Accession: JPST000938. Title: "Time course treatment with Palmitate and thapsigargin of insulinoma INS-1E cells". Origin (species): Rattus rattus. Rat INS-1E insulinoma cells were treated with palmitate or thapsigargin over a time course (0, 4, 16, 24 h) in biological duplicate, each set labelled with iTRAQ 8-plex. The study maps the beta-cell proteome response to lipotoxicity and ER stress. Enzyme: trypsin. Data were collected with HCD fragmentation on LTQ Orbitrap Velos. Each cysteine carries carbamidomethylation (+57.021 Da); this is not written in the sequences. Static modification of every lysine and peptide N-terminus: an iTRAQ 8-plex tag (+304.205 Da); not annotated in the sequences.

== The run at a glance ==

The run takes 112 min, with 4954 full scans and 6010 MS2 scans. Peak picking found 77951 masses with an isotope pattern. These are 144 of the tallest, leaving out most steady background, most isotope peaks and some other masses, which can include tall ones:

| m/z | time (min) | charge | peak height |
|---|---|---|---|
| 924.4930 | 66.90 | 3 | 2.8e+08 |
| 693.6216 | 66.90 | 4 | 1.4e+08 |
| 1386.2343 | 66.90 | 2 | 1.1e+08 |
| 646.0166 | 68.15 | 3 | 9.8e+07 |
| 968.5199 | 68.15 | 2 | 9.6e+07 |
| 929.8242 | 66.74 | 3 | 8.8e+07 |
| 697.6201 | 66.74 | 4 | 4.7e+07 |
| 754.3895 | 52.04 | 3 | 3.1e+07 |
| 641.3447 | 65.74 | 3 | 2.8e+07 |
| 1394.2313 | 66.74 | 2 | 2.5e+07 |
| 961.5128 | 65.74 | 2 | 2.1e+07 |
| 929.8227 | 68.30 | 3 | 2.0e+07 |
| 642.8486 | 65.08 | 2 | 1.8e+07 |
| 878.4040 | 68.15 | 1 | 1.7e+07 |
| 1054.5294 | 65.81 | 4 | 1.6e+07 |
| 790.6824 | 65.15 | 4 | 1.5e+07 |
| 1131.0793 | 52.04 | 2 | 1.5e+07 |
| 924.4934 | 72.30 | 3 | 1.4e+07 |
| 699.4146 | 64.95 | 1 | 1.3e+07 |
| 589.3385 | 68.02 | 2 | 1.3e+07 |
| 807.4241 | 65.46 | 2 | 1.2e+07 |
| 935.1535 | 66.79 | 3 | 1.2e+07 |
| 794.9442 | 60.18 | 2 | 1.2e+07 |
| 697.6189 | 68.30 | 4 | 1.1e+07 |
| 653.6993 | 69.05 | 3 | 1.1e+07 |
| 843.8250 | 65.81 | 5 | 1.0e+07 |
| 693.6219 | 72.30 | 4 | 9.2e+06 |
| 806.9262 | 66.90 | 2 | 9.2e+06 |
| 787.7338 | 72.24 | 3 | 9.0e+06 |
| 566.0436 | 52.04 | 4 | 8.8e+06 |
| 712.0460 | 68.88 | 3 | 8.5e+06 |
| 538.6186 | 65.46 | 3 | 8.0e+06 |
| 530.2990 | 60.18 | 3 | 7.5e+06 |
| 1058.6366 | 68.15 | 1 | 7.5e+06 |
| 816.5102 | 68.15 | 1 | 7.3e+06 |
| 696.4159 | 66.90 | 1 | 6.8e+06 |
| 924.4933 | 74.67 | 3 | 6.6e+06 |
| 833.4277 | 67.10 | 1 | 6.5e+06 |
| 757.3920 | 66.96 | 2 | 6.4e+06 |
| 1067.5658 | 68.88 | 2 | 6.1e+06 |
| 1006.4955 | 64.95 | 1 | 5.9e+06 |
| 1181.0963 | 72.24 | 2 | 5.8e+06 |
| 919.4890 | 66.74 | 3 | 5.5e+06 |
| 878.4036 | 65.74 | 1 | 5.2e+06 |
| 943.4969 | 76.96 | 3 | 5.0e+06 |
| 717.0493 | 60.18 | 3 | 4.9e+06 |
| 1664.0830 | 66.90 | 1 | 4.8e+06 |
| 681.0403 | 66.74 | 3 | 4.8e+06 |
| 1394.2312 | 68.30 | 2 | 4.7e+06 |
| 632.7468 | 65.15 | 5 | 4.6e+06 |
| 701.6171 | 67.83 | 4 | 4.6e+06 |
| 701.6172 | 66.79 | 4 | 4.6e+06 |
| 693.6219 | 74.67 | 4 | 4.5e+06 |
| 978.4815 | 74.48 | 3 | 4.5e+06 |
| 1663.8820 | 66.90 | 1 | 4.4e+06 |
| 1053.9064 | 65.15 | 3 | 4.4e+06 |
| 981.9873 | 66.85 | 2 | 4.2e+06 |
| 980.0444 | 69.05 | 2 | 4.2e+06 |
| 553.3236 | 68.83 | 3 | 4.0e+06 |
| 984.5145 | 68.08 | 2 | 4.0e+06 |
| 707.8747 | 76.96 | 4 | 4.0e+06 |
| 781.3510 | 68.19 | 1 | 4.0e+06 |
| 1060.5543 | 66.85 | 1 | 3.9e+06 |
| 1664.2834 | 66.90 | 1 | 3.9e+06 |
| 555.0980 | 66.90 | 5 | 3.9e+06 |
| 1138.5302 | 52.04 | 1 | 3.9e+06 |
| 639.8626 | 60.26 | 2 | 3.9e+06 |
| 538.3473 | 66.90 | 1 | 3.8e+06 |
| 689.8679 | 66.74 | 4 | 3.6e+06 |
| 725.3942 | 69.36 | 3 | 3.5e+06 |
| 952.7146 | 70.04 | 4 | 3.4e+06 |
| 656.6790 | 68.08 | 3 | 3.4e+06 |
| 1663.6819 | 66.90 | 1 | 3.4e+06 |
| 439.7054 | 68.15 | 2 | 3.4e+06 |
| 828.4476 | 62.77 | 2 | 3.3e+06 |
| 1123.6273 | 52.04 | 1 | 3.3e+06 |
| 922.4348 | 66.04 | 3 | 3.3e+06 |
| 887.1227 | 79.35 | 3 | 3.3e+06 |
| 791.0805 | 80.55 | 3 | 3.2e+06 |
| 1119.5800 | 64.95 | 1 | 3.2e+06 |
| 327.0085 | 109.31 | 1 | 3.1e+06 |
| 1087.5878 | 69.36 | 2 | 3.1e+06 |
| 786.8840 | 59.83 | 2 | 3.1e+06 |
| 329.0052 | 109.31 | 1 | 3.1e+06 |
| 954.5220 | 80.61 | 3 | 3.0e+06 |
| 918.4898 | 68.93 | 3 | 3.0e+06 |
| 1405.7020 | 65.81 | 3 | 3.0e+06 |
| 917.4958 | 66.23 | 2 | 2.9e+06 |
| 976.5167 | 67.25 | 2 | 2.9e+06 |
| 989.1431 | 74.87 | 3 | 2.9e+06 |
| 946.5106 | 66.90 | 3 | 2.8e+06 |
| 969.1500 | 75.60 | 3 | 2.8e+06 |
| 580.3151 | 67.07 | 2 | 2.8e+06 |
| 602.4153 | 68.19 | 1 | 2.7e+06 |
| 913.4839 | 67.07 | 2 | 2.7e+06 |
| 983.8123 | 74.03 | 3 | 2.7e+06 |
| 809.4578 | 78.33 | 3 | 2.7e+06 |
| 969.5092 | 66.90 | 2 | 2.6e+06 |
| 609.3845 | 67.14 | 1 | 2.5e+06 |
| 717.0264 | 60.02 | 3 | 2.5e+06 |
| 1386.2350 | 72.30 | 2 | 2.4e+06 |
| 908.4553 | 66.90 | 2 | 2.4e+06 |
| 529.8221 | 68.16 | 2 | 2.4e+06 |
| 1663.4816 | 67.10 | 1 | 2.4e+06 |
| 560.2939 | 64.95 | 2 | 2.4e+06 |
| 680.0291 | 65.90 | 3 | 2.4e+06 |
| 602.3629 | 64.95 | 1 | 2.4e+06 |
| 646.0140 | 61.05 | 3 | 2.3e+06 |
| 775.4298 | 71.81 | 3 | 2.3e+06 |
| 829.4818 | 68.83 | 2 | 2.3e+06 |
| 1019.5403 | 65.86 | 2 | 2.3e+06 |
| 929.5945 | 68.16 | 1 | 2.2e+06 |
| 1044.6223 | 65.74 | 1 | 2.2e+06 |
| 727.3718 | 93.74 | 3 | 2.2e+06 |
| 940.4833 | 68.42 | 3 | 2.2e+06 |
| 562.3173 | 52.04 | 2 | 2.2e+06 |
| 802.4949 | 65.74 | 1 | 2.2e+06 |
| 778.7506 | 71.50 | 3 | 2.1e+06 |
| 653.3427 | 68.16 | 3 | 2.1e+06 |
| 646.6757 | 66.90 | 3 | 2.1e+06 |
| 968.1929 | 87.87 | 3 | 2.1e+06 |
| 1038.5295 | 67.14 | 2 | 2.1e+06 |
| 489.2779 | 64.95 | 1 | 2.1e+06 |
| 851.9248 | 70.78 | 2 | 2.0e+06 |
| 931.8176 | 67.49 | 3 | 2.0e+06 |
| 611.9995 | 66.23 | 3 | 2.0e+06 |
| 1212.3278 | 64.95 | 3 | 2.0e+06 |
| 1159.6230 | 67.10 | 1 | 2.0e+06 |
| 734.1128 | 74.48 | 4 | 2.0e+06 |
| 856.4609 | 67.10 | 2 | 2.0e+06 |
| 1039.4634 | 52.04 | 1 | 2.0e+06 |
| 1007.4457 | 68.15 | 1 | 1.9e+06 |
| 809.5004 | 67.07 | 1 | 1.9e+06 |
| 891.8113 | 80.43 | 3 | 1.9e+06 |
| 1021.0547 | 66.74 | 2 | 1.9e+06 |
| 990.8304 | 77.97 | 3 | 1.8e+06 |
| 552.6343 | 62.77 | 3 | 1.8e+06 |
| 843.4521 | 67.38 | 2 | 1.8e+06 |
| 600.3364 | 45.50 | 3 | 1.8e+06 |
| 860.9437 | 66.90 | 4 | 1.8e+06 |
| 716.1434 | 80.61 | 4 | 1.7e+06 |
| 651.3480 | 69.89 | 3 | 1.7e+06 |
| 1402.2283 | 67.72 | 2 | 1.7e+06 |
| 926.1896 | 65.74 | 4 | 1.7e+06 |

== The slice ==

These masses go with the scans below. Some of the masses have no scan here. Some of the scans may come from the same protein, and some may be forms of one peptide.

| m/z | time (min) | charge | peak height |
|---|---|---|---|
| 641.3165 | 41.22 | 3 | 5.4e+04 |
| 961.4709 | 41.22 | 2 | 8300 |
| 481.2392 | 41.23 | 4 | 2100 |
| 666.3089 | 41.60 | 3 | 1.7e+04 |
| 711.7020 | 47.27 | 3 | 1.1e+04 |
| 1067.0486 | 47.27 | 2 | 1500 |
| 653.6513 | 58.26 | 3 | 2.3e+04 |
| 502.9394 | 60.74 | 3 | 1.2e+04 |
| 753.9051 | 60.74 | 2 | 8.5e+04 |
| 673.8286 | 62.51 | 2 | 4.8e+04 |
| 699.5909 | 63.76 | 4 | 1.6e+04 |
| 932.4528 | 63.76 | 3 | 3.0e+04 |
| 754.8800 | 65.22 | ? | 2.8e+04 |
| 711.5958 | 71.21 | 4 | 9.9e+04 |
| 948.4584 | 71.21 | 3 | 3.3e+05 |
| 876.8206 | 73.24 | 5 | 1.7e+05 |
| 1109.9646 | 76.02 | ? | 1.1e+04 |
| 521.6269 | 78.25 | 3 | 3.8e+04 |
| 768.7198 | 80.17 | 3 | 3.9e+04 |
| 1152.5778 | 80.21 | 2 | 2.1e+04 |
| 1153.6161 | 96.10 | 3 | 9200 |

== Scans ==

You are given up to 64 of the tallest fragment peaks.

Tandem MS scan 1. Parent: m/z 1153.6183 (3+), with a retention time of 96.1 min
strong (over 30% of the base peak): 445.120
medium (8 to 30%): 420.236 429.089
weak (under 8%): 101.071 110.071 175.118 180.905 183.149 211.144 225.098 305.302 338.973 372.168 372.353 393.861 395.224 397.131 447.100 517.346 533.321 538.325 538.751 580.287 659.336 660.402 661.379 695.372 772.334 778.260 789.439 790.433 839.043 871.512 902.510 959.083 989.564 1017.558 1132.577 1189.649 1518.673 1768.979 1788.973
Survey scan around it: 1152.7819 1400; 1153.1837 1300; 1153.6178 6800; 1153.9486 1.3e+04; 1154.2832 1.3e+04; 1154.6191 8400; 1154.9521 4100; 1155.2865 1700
Candidate: DLQQLDDTTQLPLLSHFAETVEGLTTIR
Certainty: 90%
Assigned peaks: y1 175.12 | y6 660.40 | y7++ 395.22 | y9 989.56 | y11 1189.65 | b1 420.24 | b2 533.32 | b3 661.38 | b4 789.44 | b5 902.51 | b6 1017.56 | b7 1132.58 | int. SHF 372.17 | immonium Q 101.07 | immonium H 110.07 | b4 13C 790.43

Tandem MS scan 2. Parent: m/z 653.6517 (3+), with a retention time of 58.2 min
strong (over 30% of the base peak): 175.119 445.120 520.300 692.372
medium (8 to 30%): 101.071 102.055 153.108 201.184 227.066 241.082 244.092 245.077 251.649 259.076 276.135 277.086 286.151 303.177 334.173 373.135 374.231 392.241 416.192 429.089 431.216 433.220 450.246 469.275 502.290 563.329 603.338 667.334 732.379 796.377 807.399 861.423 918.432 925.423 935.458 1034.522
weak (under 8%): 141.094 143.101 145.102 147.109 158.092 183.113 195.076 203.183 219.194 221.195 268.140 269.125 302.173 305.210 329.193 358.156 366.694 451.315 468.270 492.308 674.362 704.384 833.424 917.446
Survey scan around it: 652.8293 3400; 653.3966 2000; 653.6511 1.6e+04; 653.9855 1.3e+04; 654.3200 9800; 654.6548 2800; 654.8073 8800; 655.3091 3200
Candidate: SQM(+15.99)EEVQDELFQR
Certainty: 99%
Assigned peaks: y1 175.12 | y2 303.18 | y3 450.25 | y4 563.33 | y5 692.37 | y6 807.40 | y7 935.46 | y8 1034.52 | b1 392.24 | b2 520.30 | b3 667.33 | b4 796.38 | b5 925.42 | y1-NH3 158.09 | y2-NH3 286.15 | y3-NH3 433.22 | y5-H2O 674.36 | y7-H2O 917.45 | y7-NH3 918.43 | b2-H2O 502.29 | b3-CH4SO 603.34 | b4-CH4SO 732.38 | b5-CH4SO 861.42 | a2 492.31 | int. DE-H2O 227.07 | int. QD 244.09 | int. DE 245.08 | int. M(+15.99)E-H2O 259.08 | int. FQ 276.14 | int. M(+15.99)E 277.09 | int. EEV 358.16 | int. QDE 373.14 | immonium Q 101.07 | immonium E 102.06 | tag ion 305.21

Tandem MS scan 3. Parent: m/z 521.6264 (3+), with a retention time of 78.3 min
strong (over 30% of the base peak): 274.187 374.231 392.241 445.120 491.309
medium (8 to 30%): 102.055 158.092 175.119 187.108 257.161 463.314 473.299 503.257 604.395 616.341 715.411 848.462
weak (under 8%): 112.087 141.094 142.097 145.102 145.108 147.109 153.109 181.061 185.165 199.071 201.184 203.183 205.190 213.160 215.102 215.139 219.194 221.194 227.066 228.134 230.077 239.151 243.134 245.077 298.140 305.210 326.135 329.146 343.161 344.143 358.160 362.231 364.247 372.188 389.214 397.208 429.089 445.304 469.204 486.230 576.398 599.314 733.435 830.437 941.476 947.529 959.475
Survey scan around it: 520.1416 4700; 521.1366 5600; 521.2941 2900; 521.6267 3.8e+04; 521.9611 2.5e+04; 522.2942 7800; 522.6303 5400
Candidate: SVIEDVINDVR
Certainty: 99%
Assigned peaks: y1 175.12 | y2 274.19 | y3 389.21 | y4 503.26 | y5 616.34 | y6 715.41 | y7 830.44 | y8 959.48 | b1 392.24 | b2 491.31 | b3 604.40 | b4 733.44 | b5 848.46 | b6 947.53 | y1-NH3 158.09 | y2-NH3 257.16 | y3-NH3 372.19 | y4-NH3 486.23 | y5-NH3 599.31 | y8-H2O 941.48 | b2-H2O 473.30 | a1 364.25 | a2 463.31 | a3 576.40 | int. VI-CO 185.17 | int. DV-CO 187.11 | int. VI 213.16 | int. DV 215.10 | int. IE-CO 215.14 | int. ED-H2O 227.07 | int. IN 228.13 | int. ND 230.08 | int. IE 243.13 | int. ED 245.08 | int. EDV-H2O 326.14 | int. NDV 329.15 | int. IND 343.16 | int. EDV 344.14 | int. IED 358.16 | immonium E 102.06 | immonium R-NH3 112.09 | tag ion 305.21

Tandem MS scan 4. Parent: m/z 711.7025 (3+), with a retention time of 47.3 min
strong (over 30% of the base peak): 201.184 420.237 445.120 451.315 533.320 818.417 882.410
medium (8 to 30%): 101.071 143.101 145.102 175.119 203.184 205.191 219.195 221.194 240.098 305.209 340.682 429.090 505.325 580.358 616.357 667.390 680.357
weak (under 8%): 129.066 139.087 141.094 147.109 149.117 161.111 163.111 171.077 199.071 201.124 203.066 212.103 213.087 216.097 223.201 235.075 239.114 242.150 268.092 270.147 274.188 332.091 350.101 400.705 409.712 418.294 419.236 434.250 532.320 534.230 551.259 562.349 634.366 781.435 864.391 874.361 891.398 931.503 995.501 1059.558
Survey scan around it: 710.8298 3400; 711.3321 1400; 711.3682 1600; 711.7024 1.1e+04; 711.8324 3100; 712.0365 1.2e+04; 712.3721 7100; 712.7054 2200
Candidate: DIM(+15.99)SDLQQTNSEK
Certainty: 99%
Assigned peaks: y1 451.32 | y2 580.36 | y3 667.39 | y4 781.44 | b1 420.24 | b2 533.32 | b3 680.36 | b5 882.41 | b6 995.50 | y2-H2O 562.35 | b3-CH4SO 616.36 | b5-CH4SO 818.42 | b6-CH4SO 931.50 | b7-CH4SO 1059.56 | a2 505.33 | int. M(+15.99)SD-H2O 332.09 | int. M(+15.99)SD 350.10 | immonium Q 101.07 | tag ion 305.21

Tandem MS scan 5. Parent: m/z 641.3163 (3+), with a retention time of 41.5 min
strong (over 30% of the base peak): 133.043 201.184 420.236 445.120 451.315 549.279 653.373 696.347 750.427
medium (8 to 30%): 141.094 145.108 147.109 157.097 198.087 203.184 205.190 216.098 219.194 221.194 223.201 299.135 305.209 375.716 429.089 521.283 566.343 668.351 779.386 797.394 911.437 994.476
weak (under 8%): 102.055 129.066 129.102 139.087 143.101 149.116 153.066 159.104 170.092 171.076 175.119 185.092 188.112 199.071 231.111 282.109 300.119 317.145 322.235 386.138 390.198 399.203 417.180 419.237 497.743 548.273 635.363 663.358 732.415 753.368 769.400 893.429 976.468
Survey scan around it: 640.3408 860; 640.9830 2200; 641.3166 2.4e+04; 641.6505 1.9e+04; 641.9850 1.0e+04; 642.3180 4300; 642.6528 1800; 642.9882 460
Candidate: DEFTNTCPSDK
Certainty: 99%
Assigned peaks: y1 451.32 | y2 566.34 | y3 653.37 | y4 750.43 | y4++ 375.72 | b1 420.24 | b2 549.28 | b3 696.35 | b4 797.39 | b5 911.44 | y3-H2O 635.36 | y4-H2O 732.42 | y6-NH3++ 497.74 | b4-H2O 779.39 | b5-H2O 893.43 | b6-H2O 994.48 | a2 521.28 | a3 668.35 | a4 769.40 | int. PS-CO 157.10 | int. PS 185.09 | int. TN-H2O 198.09 | int. TN 216.10 | int. PSD-H2O 282.11 | int. TNT-H2O 299.14 | int. PSD 300.12 | int. TNT 317.15 | immonium E 102.06 | immonium C(cam) 133.04 | tag ion 305.21

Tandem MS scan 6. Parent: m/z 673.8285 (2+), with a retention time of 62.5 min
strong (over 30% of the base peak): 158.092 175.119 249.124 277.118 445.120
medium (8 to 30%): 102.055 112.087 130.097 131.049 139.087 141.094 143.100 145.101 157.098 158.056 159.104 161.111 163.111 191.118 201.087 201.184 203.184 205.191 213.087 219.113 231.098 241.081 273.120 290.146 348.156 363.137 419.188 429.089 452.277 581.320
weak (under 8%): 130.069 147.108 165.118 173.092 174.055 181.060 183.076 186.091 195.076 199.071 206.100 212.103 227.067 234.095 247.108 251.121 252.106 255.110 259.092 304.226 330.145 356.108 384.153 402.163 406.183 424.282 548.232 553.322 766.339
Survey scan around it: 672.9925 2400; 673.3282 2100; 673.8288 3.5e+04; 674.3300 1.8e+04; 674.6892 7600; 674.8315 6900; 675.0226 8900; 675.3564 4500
Candidate: FEAFEEDR
Certainty: 99%
Assigned peaks: y1 175.12 | y2 290.15 | y3 419.19 | y4 548.23 | y5++ 348.16 | y6 766.34 | b1 452.28 | b2 581.32 | y1-NH3 158.09 | y2-NH3 273.12 | y3-NH3 402.16 | a1 424.28 | a2 553.32 | immonium E 102.06 | immonium R-NH3 112.09

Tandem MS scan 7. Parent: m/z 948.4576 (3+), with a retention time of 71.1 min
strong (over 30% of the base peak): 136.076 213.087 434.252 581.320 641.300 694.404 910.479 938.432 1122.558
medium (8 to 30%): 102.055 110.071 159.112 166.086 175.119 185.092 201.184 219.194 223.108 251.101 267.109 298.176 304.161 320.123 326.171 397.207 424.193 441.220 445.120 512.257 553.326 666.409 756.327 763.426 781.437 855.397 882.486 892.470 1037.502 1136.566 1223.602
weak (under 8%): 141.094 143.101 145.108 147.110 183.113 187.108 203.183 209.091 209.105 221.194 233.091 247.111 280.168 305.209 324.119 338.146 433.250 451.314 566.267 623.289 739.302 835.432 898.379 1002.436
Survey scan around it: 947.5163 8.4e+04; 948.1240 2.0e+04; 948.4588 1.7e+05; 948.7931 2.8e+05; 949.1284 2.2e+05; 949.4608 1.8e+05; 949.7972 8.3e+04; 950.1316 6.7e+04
Candidate: EFLSEPDLASYSVVM(+15.99)VDEAHER
Certainty: 99%
Assigned peaks: y1 175.12 | y2 304.16 | y3 441.22 | y4 512.26 | y5 641.30 | y6 756.33 | y7 855.40 | y8 1002.44 | b1 434.25 | b2 581.32 | b3 694.40 | b4 781.44 | b5 910.48 | b7 1122.56 | y3-NH3 424.19 | y5-H2O 623.29 | y6-NH3 739.30 | y8-CH4SO 938.43 | y9-CH4SO 1037.50 | y10-CH4SO 1136.57 | y11-CH4SO 1223.60 | b4-H2O 763.43 | b5-H2O 892.47 | a2 553.33 | a3 666.41 | a5 882.49 | int. SV-CO 159.11 | int. PD-CO 185.09 | int. SV 187.11 | int. AH 209.11 | int. PD 213.09 | int. SY-CO 223.11 | int. SY-H2O 233.09 | int. VM(+15.99) 247.11 | int. SY 251.10 | int. HE 267.11 | int. PDL 326.17 | int. EAH 338.15 | int. PDLA 397.21 | immonium E 102.06 | immonium H 110.07 | immonium Y 136.08 | tag ion 305.21

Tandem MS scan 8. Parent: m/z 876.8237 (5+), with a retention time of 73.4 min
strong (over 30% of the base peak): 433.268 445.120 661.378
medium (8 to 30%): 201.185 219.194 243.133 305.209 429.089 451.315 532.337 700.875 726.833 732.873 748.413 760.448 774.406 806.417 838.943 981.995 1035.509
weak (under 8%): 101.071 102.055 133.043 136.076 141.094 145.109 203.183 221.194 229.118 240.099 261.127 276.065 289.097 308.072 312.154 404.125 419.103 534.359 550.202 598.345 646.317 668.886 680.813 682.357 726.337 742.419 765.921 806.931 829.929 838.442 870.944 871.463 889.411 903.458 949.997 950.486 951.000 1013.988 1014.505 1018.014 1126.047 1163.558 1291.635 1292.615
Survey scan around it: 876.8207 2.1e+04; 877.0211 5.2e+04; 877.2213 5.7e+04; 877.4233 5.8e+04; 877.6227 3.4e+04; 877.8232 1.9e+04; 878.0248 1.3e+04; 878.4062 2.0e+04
Candidate: QVEVDCQQCM(+15.99)LEILDTAGTEQFTAMRDLYM(+31.99)K
Certainty: 30%
Could also be: QVEVDCQQCM(+15.99)LEILDTAGTEQFTAM(+31.99)RDLYMK [5%]; other [65%]
Same sequence; the site is what is uncertain.
Assigned peaks, taking the likeliest candidate: y1 451.32 | y8++ 682.36 | y9++ 732.87 | y10++ 806.42 | y14++ 1013.99 | b1 433.27 | b2 532.34 | b3 661.38 | b4 760.45 | b6 1035.51 | b7 1163.56 | b8 1291.64 | int. DCQ 404.13 | int. CM(+15.99)LE 550.20 | immonium Q 101.07 | immonium E 102.06 | immonium C(cam) 133.04 | immonium Y 136.08 | tag ion 305.21 | y10++ 13C 806.93 | y14++ 13C 1014.51

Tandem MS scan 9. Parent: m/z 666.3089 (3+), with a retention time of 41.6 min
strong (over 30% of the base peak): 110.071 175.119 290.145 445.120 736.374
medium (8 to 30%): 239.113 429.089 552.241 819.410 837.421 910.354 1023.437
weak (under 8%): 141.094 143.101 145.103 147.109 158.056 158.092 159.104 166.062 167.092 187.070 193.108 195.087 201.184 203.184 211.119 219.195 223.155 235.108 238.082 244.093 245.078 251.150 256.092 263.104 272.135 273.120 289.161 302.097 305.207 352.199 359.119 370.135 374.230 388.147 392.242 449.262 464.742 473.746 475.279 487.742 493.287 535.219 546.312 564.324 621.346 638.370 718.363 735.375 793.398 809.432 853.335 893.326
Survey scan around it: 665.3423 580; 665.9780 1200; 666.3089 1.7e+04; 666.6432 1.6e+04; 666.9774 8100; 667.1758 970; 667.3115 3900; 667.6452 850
Candidate: unknown

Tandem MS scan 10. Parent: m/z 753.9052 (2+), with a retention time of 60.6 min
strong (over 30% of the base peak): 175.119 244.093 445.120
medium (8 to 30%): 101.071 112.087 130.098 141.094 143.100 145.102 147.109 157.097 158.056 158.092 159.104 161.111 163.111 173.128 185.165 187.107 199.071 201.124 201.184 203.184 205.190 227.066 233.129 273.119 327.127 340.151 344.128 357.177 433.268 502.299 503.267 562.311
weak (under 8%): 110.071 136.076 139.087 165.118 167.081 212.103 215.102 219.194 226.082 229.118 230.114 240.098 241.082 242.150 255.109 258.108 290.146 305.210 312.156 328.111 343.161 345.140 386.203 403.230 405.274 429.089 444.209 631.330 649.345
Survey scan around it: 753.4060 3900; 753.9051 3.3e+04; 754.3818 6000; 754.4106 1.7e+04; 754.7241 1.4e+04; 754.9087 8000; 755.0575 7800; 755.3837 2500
Candidate: QESLQDVLDR
Certainty: 99%
Assigned peaks: y1 175.12 | y2 290.15 | y3 403.23 | y4 502.30 | b1 433.27 | b2 562.31 | b3 649.35 | y1-NH3 158.09 | y2-NH3 273.12 | y3-NH3 386.20 | b3-H2O 631.33 | a1 405.27 | int. QDV 343.16 | int. LQD 357.18 | int. SLQD 444.21 | immonium Q 101.07 | immonium R-NH3 112.09 | tag ion 305.21

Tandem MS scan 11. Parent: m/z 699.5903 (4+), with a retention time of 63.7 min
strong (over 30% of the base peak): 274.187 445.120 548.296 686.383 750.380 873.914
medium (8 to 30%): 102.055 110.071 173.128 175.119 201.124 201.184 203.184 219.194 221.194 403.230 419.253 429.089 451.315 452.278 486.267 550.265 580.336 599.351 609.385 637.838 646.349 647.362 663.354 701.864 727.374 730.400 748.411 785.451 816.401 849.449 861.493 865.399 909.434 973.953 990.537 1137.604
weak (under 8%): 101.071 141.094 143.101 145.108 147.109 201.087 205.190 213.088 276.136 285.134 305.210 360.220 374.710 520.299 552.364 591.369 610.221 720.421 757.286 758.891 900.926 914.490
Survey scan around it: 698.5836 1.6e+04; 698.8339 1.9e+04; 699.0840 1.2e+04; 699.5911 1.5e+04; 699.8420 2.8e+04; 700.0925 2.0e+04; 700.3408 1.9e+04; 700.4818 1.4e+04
Candidate: NEVTLEFHQNDDAEVSLM(+15.99)EVR
Certainty: 99%
Assigned peaks: y1 175.12 | y2 274.19 | y3 403.23 | y4 550.27 | y5 663.35 | y6 750.38 | y7 849.45 | b1 419.25 | b2 548.30 | b3 647.36 | b4 748.41 | b5 861.49 | b6 990.54 | b7 1137.60 | b8++ 637.84 | b9++ 701.86 | b10++ 758.89 | b11++ 816.40 | b12++ 873.91 | b13++ 909.43 | b14++ 973.95 | y4-CH4SO 486.27 | y5-CH4SO 599.35 | y6-CH4SO 686.38 | y7-CH4SO 785.45 | y8-CH4SO 914.49 | b4-H2O 730.40 | b12-NH3++ 865.40 | b13-NH3++ 900.93 | a2 520.30 | a4 720.42 | int. VT-CO 173.13 | int. AE 201.09 | int. VT 201.12 | int. FH 285.13 | immonium Q 101.07 | immonium E 102.06 | immonium H 110.07 | tag ion 305.21

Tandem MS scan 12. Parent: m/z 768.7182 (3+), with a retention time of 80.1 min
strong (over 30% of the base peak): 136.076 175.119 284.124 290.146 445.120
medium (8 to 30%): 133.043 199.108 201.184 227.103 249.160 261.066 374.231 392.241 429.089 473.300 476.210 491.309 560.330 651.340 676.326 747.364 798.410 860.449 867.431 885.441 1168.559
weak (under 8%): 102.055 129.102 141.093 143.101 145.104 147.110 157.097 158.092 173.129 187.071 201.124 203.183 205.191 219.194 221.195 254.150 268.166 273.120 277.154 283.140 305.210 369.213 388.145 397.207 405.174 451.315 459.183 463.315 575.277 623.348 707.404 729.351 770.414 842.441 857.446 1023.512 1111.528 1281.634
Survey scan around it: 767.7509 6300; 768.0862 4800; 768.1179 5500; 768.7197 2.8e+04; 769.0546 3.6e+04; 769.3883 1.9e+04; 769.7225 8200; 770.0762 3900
Candidate: SVCFSPEGLYLATVADDR
Certainty: 99%
Assigned peaks: y1 175.12 | y2 290.15 | y3 405.17 | y4 476.21 | y5 575.28 | y6 676.33 | y7 747.36 | y8 860.45 | y9 1023.51 | b1 392.24 | b2 491.31 | b3 651.34 | b4 798.41 | b5 885.44 | b7 1111.53 | b8 1168.56 | b9 1281.63 | y1-NH3 158.09 | y2-NH3 273.12 | y3-NH3 388.15 | y4-NH3 459.18 | y7-H2O 729.35 | y8-H2O 842.44 | b2-H2O 473.30 | b5-H2O 867.43 | a2 463.32 | a3 623.35 | a4 770.41 | a5 857.45 | int. TV-CO 173.13 | int. EG 187.07 | int. PE-CO 199.11 | int. TV 201.12 | int. PE 227.10 | int. LY-CO 249.16 | int. LY 277.15 | int. PEG 284.12 | int. PEGL 397.21 | immonium E 102.06 | immonium C(cam) 133.04 | immonium Y 136.08 | tag ion 305.21

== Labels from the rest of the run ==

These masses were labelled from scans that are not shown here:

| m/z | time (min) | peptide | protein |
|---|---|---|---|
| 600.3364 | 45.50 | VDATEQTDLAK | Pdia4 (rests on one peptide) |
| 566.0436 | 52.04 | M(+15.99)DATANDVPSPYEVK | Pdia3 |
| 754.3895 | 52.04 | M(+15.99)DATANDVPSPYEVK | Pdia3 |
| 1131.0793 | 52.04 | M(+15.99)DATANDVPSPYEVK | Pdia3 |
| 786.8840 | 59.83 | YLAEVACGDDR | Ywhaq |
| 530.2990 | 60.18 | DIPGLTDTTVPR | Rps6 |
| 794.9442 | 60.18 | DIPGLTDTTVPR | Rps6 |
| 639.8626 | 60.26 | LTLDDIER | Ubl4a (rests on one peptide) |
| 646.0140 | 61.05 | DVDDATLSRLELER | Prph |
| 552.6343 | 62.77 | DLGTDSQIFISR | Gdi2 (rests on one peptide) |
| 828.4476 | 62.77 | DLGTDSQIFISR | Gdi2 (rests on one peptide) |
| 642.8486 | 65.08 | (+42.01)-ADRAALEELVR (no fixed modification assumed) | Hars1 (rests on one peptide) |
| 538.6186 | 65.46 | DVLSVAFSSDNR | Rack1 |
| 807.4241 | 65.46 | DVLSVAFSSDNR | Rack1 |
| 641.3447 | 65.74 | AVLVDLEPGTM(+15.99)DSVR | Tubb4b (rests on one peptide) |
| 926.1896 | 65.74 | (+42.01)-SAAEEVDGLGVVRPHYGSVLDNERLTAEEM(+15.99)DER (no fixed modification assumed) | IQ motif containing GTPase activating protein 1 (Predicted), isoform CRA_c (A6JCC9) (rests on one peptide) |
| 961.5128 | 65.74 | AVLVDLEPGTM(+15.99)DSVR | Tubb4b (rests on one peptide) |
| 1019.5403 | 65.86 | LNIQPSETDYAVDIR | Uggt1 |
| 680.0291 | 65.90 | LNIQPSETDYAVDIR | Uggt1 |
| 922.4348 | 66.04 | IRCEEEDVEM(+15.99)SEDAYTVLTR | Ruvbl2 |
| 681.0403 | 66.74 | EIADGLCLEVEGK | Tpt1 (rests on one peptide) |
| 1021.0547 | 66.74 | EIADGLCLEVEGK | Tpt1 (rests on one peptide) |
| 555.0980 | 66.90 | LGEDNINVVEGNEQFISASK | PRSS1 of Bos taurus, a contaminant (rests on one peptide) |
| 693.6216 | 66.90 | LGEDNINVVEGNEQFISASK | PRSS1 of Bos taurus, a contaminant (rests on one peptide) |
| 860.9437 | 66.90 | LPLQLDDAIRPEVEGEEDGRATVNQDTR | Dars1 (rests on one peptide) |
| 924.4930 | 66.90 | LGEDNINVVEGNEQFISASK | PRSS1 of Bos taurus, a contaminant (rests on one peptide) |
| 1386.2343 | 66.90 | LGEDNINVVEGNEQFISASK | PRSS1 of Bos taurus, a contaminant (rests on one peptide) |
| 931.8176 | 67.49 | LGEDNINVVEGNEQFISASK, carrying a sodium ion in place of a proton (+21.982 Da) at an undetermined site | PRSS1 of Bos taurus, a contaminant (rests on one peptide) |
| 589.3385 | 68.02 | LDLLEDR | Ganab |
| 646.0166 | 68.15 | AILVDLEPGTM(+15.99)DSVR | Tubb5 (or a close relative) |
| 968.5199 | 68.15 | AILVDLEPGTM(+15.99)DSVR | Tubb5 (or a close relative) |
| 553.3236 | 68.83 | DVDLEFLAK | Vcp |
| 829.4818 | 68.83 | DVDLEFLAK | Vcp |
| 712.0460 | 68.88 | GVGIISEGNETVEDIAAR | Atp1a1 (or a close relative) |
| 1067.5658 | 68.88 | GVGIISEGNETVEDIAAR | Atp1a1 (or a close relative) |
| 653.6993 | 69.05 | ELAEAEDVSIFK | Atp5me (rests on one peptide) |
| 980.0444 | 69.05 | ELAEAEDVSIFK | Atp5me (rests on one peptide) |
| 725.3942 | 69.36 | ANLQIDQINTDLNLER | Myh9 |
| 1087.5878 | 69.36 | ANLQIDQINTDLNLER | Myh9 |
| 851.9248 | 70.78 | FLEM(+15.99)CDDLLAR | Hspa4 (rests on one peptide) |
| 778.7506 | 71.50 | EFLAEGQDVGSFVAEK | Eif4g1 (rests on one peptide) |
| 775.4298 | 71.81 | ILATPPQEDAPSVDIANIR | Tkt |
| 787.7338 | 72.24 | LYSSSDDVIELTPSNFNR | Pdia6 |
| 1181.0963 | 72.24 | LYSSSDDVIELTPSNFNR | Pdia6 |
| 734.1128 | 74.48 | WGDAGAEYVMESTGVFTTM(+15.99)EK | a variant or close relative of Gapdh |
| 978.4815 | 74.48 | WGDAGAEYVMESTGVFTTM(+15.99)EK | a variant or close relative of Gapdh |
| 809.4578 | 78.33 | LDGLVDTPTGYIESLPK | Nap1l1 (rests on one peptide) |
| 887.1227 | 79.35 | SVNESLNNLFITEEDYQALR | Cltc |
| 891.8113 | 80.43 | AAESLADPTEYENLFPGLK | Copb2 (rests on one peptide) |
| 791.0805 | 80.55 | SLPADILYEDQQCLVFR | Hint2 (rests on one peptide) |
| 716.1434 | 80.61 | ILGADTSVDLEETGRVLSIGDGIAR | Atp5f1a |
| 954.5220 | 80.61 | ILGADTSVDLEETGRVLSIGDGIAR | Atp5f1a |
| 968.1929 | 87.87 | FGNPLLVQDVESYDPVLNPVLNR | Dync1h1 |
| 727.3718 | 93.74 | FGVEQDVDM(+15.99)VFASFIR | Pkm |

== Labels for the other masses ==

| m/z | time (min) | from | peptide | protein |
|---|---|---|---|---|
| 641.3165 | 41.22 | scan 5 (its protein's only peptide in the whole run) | DEFTNTCPSDK | Clic4 (rests on one peptide) |
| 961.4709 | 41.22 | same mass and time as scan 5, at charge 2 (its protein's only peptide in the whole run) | DEFTNTCPSDK | Clic4 (rests on one peptide) |
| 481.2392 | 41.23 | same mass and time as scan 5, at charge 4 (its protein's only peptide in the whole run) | DEFTNTCPSDK | Clic4 (rests on one peptide) |
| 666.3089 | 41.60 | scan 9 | not assigned | - |
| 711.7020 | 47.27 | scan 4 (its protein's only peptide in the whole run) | DIM(+15.99)SDLQQTNSEK | Utrn (rests on one peptide) |
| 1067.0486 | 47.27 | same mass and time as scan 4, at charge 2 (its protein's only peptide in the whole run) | DIM(+15.99)SDLQQTNSEK | Utrn (rests on one peptide) |
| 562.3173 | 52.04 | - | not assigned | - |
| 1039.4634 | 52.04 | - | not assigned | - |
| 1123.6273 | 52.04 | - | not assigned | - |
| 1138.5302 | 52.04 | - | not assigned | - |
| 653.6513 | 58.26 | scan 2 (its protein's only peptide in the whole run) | SQM(+15.99)EEVQDELFQR | Eps8 (rests on one peptide) |
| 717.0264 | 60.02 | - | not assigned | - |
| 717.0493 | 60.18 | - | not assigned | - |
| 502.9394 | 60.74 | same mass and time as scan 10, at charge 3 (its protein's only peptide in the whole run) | QESLQDVLDR | Ep400 (rests on one peptide) |
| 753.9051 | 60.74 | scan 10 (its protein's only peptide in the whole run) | QESLQDVLDR | Ep400 (rests on one peptide) |
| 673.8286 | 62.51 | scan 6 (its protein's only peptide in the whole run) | FEAFEEDR | Sez6l2 (rests on one peptide) |
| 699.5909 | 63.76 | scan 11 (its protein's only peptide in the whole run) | NEVTLEFHQNDDAEVSLM(+15.99)EVR | Ssrp1 (rests on one peptide) |
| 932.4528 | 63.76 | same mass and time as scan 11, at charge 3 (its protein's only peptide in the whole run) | NEVTLEFHQNDDAEVSLM(+15.99)EVR | Ssrp1 (rests on one peptide) |
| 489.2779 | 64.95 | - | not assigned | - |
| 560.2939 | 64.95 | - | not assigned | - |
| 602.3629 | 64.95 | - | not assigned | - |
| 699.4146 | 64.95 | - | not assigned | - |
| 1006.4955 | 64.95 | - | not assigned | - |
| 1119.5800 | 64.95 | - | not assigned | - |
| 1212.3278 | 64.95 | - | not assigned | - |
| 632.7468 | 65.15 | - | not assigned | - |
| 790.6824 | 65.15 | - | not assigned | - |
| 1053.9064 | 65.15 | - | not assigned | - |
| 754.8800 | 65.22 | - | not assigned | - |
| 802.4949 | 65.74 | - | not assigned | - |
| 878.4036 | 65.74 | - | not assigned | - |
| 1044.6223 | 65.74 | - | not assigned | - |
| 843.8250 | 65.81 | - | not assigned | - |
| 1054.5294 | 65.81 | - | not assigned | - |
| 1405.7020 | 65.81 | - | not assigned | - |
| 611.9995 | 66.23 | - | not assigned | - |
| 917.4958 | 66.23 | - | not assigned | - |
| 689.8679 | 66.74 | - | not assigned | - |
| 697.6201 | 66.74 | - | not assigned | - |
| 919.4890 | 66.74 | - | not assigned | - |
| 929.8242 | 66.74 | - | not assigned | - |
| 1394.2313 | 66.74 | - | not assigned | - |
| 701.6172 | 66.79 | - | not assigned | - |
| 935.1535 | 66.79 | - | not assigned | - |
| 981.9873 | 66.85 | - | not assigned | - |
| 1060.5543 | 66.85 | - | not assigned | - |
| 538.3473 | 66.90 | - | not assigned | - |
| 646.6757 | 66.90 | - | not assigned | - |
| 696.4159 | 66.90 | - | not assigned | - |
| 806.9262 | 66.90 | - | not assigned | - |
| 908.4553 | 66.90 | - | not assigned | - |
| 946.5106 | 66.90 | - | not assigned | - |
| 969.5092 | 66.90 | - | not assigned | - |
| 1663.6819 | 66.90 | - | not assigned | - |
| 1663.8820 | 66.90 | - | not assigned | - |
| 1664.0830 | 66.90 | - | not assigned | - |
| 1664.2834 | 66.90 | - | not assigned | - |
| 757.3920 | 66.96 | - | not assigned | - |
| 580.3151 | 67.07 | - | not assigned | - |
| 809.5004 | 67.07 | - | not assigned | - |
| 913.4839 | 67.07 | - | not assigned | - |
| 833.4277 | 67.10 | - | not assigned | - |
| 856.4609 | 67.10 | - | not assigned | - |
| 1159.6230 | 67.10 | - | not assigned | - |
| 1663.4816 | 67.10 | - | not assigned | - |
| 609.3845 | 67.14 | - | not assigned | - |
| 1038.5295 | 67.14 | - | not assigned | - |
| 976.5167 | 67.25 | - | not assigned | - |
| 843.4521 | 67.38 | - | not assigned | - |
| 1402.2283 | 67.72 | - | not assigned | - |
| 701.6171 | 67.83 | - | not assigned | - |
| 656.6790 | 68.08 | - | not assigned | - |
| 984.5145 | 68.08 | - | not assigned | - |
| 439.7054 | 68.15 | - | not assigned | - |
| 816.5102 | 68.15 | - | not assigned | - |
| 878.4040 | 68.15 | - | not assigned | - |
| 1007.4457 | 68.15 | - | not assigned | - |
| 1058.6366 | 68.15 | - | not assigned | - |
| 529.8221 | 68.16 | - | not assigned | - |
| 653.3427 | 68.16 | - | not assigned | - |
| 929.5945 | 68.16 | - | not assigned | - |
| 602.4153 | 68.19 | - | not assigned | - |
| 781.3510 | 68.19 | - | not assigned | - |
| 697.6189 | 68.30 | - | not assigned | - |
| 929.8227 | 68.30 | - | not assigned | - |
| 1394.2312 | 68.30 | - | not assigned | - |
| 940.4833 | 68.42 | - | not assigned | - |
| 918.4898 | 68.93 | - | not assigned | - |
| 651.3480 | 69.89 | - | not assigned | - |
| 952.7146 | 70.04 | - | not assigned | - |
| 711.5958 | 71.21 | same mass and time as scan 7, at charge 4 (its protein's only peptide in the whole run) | EFLSEPDLASYSVVM(+15.99)VDEAHER | Dhx16 (rests on one peptide) |
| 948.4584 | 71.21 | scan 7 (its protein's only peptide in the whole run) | EFLSEPDLASYSVVM(+15.99)VDEAHER | Dhx16 (rests on one peptide) |
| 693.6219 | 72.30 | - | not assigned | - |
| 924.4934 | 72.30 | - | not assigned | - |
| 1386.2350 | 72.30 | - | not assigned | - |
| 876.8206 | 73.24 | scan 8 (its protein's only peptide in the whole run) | QVEVDCQQCM(+15.99)LEILDTAGTEQFTAMRDLYM(+31.99)K (only a guess) | Rap1a, if the peptide is right (rests on one peptide) |
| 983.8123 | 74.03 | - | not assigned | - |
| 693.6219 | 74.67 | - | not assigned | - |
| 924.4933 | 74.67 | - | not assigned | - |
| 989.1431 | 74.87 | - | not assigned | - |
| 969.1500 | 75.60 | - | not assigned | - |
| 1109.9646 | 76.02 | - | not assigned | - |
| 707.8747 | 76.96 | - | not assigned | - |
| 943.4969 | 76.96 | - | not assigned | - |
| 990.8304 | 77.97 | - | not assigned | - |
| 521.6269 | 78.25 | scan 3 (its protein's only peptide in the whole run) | SVIEDVINDVR | Gtf2a1 (rests on one peptide) |
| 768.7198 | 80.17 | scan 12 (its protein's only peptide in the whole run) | SVCFSPEGLYLATVADDR | Wsb2 (rests on one peptide) |
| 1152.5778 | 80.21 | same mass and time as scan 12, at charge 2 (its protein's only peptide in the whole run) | SVCFSPEGLYLATVADDR | Wsb2 (rests on one peptide) |
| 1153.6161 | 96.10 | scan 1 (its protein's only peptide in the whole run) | DLQQLDDTTQLPLLSHFAETVEGLTTIR | Abcc8 (rests on one peptide) |
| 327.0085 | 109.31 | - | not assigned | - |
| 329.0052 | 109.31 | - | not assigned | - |